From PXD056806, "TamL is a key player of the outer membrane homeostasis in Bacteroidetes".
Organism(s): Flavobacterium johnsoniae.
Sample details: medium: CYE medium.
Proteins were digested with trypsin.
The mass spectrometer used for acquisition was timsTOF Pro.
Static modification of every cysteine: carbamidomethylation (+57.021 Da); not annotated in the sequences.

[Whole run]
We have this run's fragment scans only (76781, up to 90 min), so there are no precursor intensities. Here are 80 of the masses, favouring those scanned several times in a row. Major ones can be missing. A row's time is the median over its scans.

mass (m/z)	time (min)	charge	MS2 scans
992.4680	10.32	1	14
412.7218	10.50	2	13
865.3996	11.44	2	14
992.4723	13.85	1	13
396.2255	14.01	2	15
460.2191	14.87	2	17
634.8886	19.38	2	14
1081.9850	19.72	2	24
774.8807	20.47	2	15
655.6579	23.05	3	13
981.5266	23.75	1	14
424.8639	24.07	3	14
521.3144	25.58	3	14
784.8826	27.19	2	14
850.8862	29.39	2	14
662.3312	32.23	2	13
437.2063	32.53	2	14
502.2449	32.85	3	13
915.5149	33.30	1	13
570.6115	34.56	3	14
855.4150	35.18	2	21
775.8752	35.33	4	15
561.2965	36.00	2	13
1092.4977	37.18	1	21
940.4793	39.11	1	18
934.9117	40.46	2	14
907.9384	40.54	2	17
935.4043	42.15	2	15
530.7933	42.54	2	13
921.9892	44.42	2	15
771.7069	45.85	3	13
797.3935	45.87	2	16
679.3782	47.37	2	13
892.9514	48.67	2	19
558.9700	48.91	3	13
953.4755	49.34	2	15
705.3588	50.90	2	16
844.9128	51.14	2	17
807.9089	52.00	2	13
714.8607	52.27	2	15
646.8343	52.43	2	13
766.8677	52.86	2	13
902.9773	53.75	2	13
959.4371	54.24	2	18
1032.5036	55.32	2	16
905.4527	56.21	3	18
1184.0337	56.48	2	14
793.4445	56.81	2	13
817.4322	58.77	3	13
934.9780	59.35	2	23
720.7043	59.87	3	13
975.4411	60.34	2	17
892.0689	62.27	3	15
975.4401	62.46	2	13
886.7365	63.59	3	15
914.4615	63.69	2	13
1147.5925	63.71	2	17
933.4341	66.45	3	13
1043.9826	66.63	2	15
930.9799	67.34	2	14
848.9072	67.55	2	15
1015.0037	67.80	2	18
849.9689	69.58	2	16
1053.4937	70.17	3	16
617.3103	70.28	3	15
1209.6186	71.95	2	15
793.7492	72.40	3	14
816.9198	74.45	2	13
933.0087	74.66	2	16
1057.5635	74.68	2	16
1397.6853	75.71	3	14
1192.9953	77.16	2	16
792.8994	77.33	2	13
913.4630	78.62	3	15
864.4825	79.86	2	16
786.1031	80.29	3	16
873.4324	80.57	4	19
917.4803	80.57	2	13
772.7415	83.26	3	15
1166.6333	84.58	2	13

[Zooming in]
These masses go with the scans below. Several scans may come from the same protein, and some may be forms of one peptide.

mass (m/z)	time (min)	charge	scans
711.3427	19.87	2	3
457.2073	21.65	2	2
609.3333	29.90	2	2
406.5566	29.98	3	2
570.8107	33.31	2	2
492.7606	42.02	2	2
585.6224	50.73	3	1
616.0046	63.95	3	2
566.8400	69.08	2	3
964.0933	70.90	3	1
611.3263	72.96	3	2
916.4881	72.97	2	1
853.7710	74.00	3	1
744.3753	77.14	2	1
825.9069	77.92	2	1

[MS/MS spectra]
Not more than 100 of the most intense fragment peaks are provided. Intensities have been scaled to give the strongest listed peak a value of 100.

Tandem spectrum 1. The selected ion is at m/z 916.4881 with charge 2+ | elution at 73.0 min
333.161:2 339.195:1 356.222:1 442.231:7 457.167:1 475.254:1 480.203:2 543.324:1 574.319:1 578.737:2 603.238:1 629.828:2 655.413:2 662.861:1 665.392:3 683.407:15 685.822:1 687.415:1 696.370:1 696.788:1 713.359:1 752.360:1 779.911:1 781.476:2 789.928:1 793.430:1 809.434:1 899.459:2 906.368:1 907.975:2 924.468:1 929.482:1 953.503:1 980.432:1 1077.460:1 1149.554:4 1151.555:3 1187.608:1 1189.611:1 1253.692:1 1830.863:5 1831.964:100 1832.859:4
Ion assignments:
- 475.254: y_4
- 574.319: y_5
- 1149.554: y_10
- 809.434: y_14++
- 442.231: b_4
- 683.407: b_6
- 1187.608: b_10
- 629.828: b_11++
- 665.392: b_6-H2O
- 655.413: a_6
- 907.975: parent-NH3++
- 1831.964: parent
Peptide call: DVLNKLPMEFAVEAQK
Chance of being right: 90%
From: Iron-regulated ABC transporter membrane component SufB (SAMN05444388_101759, A0A1M6Q7D5)

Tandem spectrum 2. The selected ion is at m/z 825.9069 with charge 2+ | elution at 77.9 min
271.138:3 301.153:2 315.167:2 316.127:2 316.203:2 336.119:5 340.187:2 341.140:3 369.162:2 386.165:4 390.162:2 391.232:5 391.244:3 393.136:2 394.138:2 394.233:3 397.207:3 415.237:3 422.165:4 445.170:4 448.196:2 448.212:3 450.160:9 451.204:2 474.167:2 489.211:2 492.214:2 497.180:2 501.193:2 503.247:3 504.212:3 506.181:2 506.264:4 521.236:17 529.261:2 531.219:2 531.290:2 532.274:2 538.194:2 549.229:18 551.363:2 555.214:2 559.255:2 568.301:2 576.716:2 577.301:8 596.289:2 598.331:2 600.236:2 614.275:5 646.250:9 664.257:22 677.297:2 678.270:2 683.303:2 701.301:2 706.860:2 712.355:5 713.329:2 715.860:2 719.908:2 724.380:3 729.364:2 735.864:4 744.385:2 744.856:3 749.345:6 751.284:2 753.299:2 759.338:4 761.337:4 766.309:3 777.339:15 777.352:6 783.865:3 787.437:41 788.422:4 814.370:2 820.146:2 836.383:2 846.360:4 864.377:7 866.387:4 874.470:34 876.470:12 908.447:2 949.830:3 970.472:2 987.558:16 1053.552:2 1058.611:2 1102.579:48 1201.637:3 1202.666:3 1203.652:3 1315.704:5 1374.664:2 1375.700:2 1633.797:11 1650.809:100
Ion assignments:
- 391.232: y_3
- 506.264: y_4
- 577.301: y_5
- 787.437: y_7
- 874.470: y_8
- 987.558: y_9
- 1102.579: y_10
- 1201.637: y_11
- 1315.704: y_13
- 715.860: y_14++
- 336.119: b_3
- 393.136: b_4
- 450.160: b_5
- 549.229: b_6
- 664.257: b_7
- 777.339: b_8
- 864.377: b_9
- 706.860: y_14-H2O++
- 735.864: y_15-NH3++
- 531.219: b_6-H2O
- 646.250: b_7-H2O
- 759.338: b_8-H2O
- 846.360: b_9-H2O
- 422.165: a_5
- 521.236: a_6
- 749.345: a_8
- 1650.809: parent
- 397.207: int. PIAD
Peptide call: YGDGGVDLSPIADLMK
Chance of being right: 99%
From: NH(3)-dependent NAD(+) synthetase (SAMN05444388_101113, A0A1M5FUR6)

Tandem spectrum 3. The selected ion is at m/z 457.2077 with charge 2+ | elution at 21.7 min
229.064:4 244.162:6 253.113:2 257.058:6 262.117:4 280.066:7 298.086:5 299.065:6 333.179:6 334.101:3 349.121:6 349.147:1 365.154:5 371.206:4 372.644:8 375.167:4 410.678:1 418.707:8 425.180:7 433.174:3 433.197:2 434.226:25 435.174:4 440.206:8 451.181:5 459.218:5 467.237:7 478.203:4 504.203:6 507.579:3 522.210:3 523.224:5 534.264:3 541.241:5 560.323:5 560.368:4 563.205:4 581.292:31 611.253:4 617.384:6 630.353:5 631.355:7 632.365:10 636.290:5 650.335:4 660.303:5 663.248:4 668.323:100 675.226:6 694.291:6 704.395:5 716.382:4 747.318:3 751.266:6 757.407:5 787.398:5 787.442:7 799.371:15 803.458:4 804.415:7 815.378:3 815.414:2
Ion assignments:
- 333.179: y_3
- 434.226: y_4
- 581.292: y_5
- 668.323: y_6
- 799.371: y_7
- 229.064: b_2-NH3
- 451.181: int. SFTD
Peptide call: NMSFTDAK
Chance of being right: 99%
From: DUF4197 domain-containing protein (SAMN05444388_10568, A0A1M5NN67)

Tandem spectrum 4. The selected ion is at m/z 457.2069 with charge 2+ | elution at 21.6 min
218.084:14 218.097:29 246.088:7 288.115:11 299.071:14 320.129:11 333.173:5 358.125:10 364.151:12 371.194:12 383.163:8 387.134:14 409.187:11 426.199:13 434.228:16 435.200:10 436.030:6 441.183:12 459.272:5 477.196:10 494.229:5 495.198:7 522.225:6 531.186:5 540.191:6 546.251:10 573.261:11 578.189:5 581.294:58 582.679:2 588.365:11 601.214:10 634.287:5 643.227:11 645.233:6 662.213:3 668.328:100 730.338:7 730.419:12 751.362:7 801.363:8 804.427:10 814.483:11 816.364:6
Same precursor as scan 3 and at about the same time. Shared peaks include scan 3's y_3, y_4, y_5 and y_6.
Ion assignments:
- 333.173: y_3
- 434.228: y_4
- 581.294: y_5
- 668.328: y_6
- 246.088: b_2
- 218.097: a_2
- 364.151: int. FTD
Peptide call: NMSFTDAK
Chance of being right: 99%
From: DUF4197 domain-containing protein (SAMN05444388_10568, A0A1M5NN67)

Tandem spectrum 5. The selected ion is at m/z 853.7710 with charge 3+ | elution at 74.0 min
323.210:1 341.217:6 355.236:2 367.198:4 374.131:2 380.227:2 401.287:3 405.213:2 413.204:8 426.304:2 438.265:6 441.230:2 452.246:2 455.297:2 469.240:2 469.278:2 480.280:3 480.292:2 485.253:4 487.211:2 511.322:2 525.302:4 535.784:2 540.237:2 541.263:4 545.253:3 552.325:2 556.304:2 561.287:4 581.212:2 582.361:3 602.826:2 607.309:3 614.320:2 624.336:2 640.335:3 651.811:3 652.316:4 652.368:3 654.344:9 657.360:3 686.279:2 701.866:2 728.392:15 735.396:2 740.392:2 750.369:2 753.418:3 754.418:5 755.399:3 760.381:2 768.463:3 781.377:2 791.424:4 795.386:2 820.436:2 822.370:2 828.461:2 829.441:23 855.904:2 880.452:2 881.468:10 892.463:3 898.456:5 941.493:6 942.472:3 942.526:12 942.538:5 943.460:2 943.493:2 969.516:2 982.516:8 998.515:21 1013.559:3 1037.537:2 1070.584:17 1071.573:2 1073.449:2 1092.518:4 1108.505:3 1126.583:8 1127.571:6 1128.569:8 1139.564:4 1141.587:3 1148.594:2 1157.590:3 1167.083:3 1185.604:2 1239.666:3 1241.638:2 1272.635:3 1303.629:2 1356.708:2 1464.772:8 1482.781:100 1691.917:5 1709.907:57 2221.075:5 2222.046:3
Ion assignments:
- 367.198: y_3
- 480.280: y_4
- 652.368: y_6
- 753.418: y_7
- 941.493: y_9
- 998.515: y_10
- 1126.583: y_11
- 1239.666: y_12
- 701.866: y_13++
- 341.217: b_3
- 511.322: b_5
- 740.392: b_7
- 898.456: b_9
- 969.516: b_10
- 1157.590: b_12
- 735.396: y_7-H2O
- 323.210: b_3-H2O
- 880.452: b_9-H2O
- 1139.564: b_12-H2O
- 1303.629: b_13-NH3
Peptide call: NILLGNDSAATSYLQGSTTTALYGK
Chance of being right: 99%
From: DUF4197 domain-containing protein (SAMN05444388_10568, A0A1M5NN67)

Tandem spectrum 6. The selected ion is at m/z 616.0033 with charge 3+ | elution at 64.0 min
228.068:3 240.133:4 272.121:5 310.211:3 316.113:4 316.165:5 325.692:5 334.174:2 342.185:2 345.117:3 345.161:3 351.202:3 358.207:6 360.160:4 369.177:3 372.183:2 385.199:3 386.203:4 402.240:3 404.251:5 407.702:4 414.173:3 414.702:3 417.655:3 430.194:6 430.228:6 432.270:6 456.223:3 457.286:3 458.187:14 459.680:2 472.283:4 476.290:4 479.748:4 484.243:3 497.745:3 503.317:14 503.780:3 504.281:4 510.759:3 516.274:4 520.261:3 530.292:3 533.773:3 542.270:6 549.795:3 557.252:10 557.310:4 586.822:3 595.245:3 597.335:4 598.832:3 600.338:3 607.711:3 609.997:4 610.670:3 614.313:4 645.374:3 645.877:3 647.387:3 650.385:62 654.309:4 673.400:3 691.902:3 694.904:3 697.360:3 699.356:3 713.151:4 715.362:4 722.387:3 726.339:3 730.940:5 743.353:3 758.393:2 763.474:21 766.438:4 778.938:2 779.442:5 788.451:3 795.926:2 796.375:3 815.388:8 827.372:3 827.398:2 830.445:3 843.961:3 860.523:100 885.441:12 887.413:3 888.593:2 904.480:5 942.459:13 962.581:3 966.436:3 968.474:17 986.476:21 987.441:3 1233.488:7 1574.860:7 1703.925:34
Ion assignments:
- 404.251: y_4
- 503.317: y_5
- 650.385: y_6
- 325.692: y_6++
- 763.474: y_7
- 860.523: y_8
- 645.374: y_12++
- 694.904: y_13++
- 1574.860: y_15
- 1703.925: y_16
- 272.121: b_3
- 458.187: b_5
- 557.252: b_6
- 407.702: b_8++
- 885.441: b_9
- 986.476: b_10
- 542.270: b_11++
- 472.283: y_9-H2O++
- 778.938: y_15-H2O++
- 779.442: y_15-NH3++
- 843.961: y_16-NH3++
- 334.174: b_7-H2O++
- 796.375: b_8-H2O
- 968.474: b_10-H2O
- 430.194: a_5
- 609.997: parent-H2O+++
- 316.113: int. AED
- 430.228: int. KEAT
- 645.877: y_12++ isotope
Peptide call: AAEDAVKEATPIFVSAVK
Chance of being right: 99%
From: DUF4197 domain-containing protein (SAMN05444388_10568, A0A1M5NN67)

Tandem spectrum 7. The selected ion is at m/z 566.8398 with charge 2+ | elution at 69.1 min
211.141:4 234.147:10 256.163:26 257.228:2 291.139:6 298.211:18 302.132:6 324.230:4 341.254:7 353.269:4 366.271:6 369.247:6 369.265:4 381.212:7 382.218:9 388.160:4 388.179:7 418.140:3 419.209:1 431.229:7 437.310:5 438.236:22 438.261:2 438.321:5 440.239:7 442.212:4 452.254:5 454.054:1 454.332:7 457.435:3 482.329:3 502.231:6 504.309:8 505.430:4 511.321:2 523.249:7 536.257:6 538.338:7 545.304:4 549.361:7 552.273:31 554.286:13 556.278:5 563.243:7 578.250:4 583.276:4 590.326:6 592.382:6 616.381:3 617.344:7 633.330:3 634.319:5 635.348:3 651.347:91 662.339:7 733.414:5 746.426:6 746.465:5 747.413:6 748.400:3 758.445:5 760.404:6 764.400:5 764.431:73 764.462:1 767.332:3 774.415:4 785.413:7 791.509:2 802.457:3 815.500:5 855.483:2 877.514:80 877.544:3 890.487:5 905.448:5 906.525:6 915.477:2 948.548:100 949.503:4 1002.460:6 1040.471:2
Ion assignments:
- 234.147: y_2
- 381.212: y_3
- 438.236: y_4
- 552.273: y_5
- 651.347: y_6
- 764.431: y_7
- 877.514: y_8
- 948.548: y_9
- 256.163: b_3
- 369.247: b_4
- 482.329: b_5
- 633.330: y_6-H2O
- 634.319: y_6-NH3
- 746.426: y_7-H2O
- 747.413: y_7-NH3
- 341.254: a_4
- 298.211: int. IAL
Peptide call: AIALIVNGFSK
Chance of being right: 99%
From: Iron-regulated ABC transporter membrane component SufB (SAMN05444388_101759, A0A1M6Q7D5)

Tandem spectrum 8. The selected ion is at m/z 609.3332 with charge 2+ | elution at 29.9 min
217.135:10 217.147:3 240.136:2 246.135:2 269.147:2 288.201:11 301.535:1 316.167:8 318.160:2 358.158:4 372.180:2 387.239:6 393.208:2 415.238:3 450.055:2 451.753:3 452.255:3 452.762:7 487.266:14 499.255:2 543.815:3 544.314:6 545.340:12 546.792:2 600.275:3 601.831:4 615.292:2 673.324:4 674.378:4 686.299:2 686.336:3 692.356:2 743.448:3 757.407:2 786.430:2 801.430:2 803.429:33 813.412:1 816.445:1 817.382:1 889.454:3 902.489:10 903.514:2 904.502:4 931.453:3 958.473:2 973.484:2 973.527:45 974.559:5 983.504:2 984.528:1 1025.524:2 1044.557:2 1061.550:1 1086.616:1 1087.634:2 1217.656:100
Ion assignments:
- 288.201: y_2
- 545.340: y_4
- 674.378: y_5
- 803.429: y_6
- 902.489: y_7
- 451.753: y_7++
- 973.527: y_8
- 487.266: y_8++
- 1086.616: y_9
- 543.815: y_9++
- 316.167: b_3
- 415.238: b_4
- 673.324: b_6
- 801.430: b_7
- 393.208: y_6-H2O++
- 1025.524: b_9-H2O
- 217.135: a_2
- 387.239: a_4
- 1217.656: parent
- 358.158: int. VEE
- 452.255: y_7++ isotope
Peptide call: MIAVEEKEIR
Chance of being right: 99%
From: DUF4197 domain-containing protein (SAMN05444388_10568, A0A1M5NN67)

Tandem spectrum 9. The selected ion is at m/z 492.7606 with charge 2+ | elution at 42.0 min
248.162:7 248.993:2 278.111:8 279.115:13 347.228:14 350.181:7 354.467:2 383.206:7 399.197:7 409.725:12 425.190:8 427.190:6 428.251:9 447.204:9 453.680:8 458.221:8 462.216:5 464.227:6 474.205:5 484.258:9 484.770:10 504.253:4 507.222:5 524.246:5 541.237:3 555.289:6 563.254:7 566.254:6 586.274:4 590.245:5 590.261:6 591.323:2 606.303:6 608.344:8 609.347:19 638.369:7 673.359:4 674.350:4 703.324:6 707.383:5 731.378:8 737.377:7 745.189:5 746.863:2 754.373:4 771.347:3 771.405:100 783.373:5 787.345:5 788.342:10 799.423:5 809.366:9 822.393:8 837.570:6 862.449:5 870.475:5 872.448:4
Ion assignments:
- 248.162: y_2
- 347.228: y_3
- 608.344: y_5
- 771.405: y_6
- 870.475: y_7
- 591.323: y_5-NH3
- 754.373: y_6-NH3
- 474.205: b_5-NH3
Peptide call: GGVYNFVTK
Chance of being right: 99%
From: Iron-regulated ABC transporter membrane component SufB (SAMN05444388_101759, A0A1M6Q7D5)

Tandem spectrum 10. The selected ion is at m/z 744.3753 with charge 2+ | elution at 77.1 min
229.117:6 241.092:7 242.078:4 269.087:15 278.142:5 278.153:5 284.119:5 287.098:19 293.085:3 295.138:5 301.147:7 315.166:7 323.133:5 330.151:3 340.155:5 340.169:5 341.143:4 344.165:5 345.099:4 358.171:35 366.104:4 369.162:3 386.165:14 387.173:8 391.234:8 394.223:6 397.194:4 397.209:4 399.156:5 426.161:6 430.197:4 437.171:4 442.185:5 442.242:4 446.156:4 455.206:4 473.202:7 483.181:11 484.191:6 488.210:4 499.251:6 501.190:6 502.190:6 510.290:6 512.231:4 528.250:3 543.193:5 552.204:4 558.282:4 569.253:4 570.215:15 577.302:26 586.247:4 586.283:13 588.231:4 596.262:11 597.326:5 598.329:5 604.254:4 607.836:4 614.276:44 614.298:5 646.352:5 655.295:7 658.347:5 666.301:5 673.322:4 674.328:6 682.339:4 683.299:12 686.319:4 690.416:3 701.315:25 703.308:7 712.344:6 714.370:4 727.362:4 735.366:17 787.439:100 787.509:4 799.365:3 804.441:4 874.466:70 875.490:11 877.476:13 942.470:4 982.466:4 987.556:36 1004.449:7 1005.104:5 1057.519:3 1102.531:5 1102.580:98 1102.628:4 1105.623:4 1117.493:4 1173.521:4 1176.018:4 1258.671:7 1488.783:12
Relative to scan 2, this peptide measures about 163.06 Da lighter. Shared peaks include scan 2's y_3, y_5, y_7, y_8, y_9 and y_10. Moved by the same mass: scan 2's b_5 to 287.098 (b_4 here), b_6 to 386.165 (b_5 here), b_7 to 501.190 (b_6 here), b_8 to 614.276 (b_7 here), b_9 to 701.315 (b_8 here).
Ion assignments:
- 278.153: y_2
- 391.234: y_3
- 577.302: y_5
- 787.439: y_7
- 394.223: y_7++
- 874.466: y_8
- 987.556: y_9
- 1102.580: y_10
- 1258.671: y_12
- 658.347: y_13++
- 287.098: b_4
- 386.165: b_5
- 501.190: b_6
- 614.276: b_7
- 701.315: b_8
- 982.466: b_11
- 269.087: b_4-H2O
- 483.181: b_6-H2O
- 596.262: b_7-H2O
- 683.299: b_8-H2O
- 358.171: a_5
- 473.202: a_6
- 586.283: a_7
- 735.366: parent-H2O++
- 229.117: int. DL
- 397.209: int. PIAD
- 510.290: int. PIADL
Peptide call: GDGGVDLSPIADLMK
Chance of being right: 99%
From: NH(3)-dependent NAD(+) synthetase (SAMN05444388_101113, A0A1M5FUR6)

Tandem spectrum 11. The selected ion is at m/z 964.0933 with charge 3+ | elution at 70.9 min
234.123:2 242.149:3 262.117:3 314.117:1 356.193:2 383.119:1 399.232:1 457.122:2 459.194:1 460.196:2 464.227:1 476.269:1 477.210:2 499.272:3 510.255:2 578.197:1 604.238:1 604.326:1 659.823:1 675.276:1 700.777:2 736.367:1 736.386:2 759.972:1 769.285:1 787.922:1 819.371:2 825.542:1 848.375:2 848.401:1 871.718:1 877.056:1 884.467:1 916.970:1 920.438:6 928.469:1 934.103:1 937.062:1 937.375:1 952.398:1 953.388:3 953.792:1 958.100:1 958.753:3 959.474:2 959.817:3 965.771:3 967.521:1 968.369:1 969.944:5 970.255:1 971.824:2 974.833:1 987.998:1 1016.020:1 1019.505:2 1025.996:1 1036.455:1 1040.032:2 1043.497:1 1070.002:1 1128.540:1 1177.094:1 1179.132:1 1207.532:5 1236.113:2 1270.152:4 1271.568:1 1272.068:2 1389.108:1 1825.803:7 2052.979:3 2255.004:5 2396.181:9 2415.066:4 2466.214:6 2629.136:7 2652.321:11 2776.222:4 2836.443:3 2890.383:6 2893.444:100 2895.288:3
Ion assignments:
- 476.269: y_4
- 736.386: y_6
- 819.371: y_14++
- 1825.803: y_16
- 969.944: y_17++
- 1070.002: y_19++
- 1207.532: y_21++
- 1271.568: y_22++
- 2629.136: y_23
- 877.056: y_23+++
- 2776.222: y_24
- 262.117: b_2
- 477.210: b_4
- 952.398: b_8
- 459.194: b_4-H2O
- 234.123: a_2
- 958.100: parent-H2O+++
- 1272.068: y_22++ isotope
Peptide call: NFSQCDSLLMGNNCGAHTFPYIESK
Chance of being right: 90%
From: Iron-regulated ABC transporter membrane component SufB (SAMN05444388_101759, A0A1M6Q7D5)

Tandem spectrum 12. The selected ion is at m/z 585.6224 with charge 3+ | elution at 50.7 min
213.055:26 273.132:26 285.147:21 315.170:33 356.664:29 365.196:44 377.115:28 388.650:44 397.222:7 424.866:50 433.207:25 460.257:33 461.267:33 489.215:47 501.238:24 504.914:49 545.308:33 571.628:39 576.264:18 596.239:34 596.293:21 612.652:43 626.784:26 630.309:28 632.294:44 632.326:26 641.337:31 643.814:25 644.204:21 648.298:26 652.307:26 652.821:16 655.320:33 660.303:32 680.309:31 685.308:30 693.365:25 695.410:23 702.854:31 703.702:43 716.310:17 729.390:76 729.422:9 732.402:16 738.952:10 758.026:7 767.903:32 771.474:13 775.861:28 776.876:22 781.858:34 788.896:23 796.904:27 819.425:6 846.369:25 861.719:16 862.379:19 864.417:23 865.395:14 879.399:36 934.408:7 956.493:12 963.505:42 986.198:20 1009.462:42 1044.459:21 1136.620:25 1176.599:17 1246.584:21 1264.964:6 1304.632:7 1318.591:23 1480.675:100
Ion assignments:
- 461.267: y_4
- 632.326: y_6
- 729.390: y_7
- 365.196: y_7++
- 1176.599: y_10
- 1304.632: y_11
- 652.821: y_11++
- 879.399: b_7
- 315.170: y_3-H2O
- 643.814: y_11-H2O++
- 693.365: y_12-H2O++
- 433.207: b_4-H2O
- 862.379: b_7-NH3
Peptide call: YSTVQNWFPGNKEGK
Chance of being right: 90%
From: Iron-regulated ABC transporter membrane component SufB (SAMN05444388_101759, A0A1M6Q7D5)

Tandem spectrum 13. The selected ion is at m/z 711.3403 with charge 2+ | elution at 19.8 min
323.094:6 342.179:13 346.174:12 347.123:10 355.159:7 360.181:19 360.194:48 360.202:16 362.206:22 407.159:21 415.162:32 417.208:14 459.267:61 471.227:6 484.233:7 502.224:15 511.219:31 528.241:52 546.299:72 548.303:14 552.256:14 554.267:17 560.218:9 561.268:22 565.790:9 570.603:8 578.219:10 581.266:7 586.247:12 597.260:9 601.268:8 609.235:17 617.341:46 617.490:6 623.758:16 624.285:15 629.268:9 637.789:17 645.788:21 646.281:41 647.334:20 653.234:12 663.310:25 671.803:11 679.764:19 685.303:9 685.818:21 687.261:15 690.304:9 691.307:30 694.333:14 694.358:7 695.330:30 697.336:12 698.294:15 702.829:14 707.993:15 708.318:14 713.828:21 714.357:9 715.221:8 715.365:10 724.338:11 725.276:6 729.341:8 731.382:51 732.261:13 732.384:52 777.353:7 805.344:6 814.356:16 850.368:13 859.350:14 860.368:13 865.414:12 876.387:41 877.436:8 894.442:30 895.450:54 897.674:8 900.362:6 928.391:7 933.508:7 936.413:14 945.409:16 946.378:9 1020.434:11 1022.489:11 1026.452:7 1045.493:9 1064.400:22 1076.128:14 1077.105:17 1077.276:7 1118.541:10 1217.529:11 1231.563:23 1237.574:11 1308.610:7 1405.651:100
Ion assignments:
- 360.202: y_3
- 459.267: y_4
- 546.299: y_5
- 617.341: y_6
- 731.382: y_7
- 894.442: y_8
- 1022.489: y_9
- 1308.610: y_12
- 528.241: b_5
- 691.307: b_6
- 805.344: b_7
- 876.387: b_8
- 714.357: y_7-NH3
- 1118.541: y_10-H2O
- 645.788: y_12-H2O++
- 646.281: y_12-NH3++
- 511.219: b_5-NH3
- 859.350: b_8-NH3
- 945.409: b_9-H2O
- 946.378: b_9-NH3
- 663.310: a_6
- 777.353: a_7
- 702.829: parent-NH3++
Peptide call: IGDNQYNASVANR
Chance of being right: 99%
From: ATP synthase subunit delta (atpH, A5FL33)

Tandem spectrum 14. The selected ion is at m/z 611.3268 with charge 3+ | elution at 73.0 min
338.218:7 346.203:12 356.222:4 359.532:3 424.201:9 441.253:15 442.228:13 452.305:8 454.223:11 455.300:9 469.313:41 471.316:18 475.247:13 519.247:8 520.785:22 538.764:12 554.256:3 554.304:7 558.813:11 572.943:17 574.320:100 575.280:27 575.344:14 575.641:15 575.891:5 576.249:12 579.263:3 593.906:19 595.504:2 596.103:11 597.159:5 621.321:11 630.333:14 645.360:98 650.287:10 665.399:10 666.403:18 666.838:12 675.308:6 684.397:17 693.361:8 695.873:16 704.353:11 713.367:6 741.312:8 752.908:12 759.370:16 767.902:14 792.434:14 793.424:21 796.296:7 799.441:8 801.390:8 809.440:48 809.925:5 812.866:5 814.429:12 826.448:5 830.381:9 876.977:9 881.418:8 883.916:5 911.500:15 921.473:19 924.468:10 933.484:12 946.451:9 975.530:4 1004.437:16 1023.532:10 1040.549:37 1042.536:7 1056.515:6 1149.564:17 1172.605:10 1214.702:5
Same neutral mass as scan 1, in a different charge state and at about the same time. The peaks in common include that scan's b_4, y_4, y_5, y_10 and y_14++.
Ion assignments:
- 346.203: y_3
- 475.247: y_4
- 574.320: y_5
- 645.360: y_6
- 792.434: y_7
- 921.473: y_8
- 1149.564: y_10
- 575.280: y_10++
- 695.873: y_12++
- 752.908: y_13++
- 809.440: y_14++
- 442.228: b_4
- 911.500: b_8
- 1040.549: b_9
- 520.785: b_9++
- 665.399: b_6-H2O
- 1023.532: b_9-NH3
- 621.321: b_11-NH3++
- 455.300: int. VLNK
- 469.313: int. LNKL
- 576.249: int. PMEFA
Peptide call: DVLNKLPMEFAVEAQK
Chance of being right: 99%
From: Iron-regulated ABC transporter membrane component SufB (SAMN05444388_101759, A0A1M6Q7D5)

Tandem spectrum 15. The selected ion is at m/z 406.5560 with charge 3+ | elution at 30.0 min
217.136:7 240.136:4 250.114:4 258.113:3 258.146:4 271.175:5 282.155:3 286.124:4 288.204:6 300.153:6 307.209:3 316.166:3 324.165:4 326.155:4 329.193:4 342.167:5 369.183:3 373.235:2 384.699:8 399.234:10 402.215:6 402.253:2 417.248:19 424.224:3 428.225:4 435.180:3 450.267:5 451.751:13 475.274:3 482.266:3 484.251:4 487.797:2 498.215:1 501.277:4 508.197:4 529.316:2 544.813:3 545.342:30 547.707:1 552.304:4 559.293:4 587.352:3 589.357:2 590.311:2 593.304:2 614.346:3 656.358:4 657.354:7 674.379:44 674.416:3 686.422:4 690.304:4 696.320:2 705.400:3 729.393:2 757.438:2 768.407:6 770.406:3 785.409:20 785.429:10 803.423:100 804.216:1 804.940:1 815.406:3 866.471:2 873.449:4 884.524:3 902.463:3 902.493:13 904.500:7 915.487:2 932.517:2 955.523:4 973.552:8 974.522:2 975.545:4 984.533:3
Same neutral mass as scan 8, in a different charge state and at about the same time. Shared peaks include that scan's b_3, y_2, y_4, y_5, y_6, y_7 and y_7++.
Ion assignments:
- 288.204: y_2
- 417.248: y_3
- 545.342: y_4
- 674.379: y_5
- 803.423: y_6
- 402.215: y_6++
- 902.493: y_7
- 451.751: y_7++
- 316.166: b_3
- 271.175: y_2-NH3
- 399.234: y_3-H2O
- 657.354: y_5-NH3
- 785.409: y_6-H2O
- 955.523: y_8-H2O
- 217.136: a_2
- 240.136: int. EK-H2O
- 258.146: int. EK
- 300.153: int. AVE
Peptide call: MIAVEEKEIR
Chance of being right: 99%
From: DUF4197 domain-containing protein (SAMN05444388_10568, A0A1M5NN67)

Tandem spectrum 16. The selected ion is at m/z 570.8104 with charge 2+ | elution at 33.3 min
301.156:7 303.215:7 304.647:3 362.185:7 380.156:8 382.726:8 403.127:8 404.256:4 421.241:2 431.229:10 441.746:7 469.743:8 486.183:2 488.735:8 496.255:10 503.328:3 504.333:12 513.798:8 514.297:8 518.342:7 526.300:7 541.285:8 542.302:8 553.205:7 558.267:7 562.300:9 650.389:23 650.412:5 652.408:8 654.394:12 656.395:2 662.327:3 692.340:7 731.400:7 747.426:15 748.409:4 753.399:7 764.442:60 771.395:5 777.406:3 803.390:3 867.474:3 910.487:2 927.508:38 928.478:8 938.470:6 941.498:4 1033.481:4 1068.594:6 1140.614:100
Compared with scan 9, this peptide measures about 156.10 Da heavier. Shifted by that mass: that scan's y_3 to 503.328 (y_4 here), y_5 to 764.442 (y_6 here), y_6 to 927.508 (y_7 here).
Ion assignments:
- 303.215: y_2
- 503.328: y_4
- 764.442: y_6
- 382.726: y_6++
- 927.508: y_7
- 542.302: y_9++
- 910.487: y_7-NH3
- 562.300: parent-NH3++
- 1140.614: parent
Peptide call: GGVYNFVTKR
Chance of being right: 99%
From: Iron-regulated ABC transporter membrane component SufB (SAMN05444388_101759, A0A1M6Q7D5)

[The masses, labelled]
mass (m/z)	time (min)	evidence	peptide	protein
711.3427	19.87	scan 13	IGDNQYNASVANR	atpH
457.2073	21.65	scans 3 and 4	NMSFTDAK	DUF4197 domain-containing protein (A0A1M5NN67)
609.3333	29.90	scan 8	MIAVEEKEIR	DUF4197 domain-containing protein (A0A1M5NN67)
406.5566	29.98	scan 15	MIAVEEKEIR	DUF4197 domain-containing protein (A0A1M5NN67)
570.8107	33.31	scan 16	GGVYNFVTKR	Iron-regulated ABC transporter membrane component SufB (A0A1M6Q7D5)
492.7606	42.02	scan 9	GGVYNFVTK	Iron-regulated ABC transporter membrane component SufB (A0A1M6Q7D5)
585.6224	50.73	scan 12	YSTVQNWFPGNKEGK	Iron-regulated ABC transporter membrane component SufB (A0A1M6Q7D5)
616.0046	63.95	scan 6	AAEDAVKEATPIFVSAVK	DUF4197 domain-containing protein (A0A1M5NN67)
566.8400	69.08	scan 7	AIALIVNGFSK	Iron-regulated ABC transporter membrane component SufB (A0A1M6Q7D5)
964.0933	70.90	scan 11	NFSQCDSLLMGNNCGAHTFPYIESK	Iron-regulated ABC transporter membrane component SufB (A0A1M6Q7D5)
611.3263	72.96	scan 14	DVLNKLPMEFAVEAQK	Iron-regulated ABC transporter membrane component SufB (A0A1M6Q7D5)
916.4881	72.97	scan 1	DVLNKLPMEFAVEAQK	Iron-regulated ABC transporter membrane component SufB (A0A1M6Q7D5)
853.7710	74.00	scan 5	NILLGNDSAATSYLQGSTTTALYGK	DUF4197 domain-containing protein (A0A1M5NN67)
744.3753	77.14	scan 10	GDGGVDLSPIADLMK	NH(3)-dependent NAD(+) synthetase (A0A1M5FUR6)
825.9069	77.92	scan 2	YGDGGVDLSPIADLMK	NH(3)-dependent NAD(+) synthetase (A0A1M5FUR6)

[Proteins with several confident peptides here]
- Scans 1, 7, 9, 11, 12, 14 and 16: 6 peptides of Iron-regulated ABC transporter membrane component SufB (SAMN05444388_101759, A0A1M6Q7D5). These scans cover residues 268-292, 388-412 and 445-471 of its 482 residues.
- Scans 2 and 10: 2 peptides of NH(3)-dependent NAD(+) synthetase (SAMN05444388_101113, A0A1M5FUR6). These scans cover residues 159-174 of its 268 residues.
- Scans 3, 4, 5, 6, 8 and 15: 4 peptides of DUF4197 domain-containing protein (SAMN05444388_10568, A0A1M5NN67). These scans cover residues 106-156 and 209-218 of its 239 residues.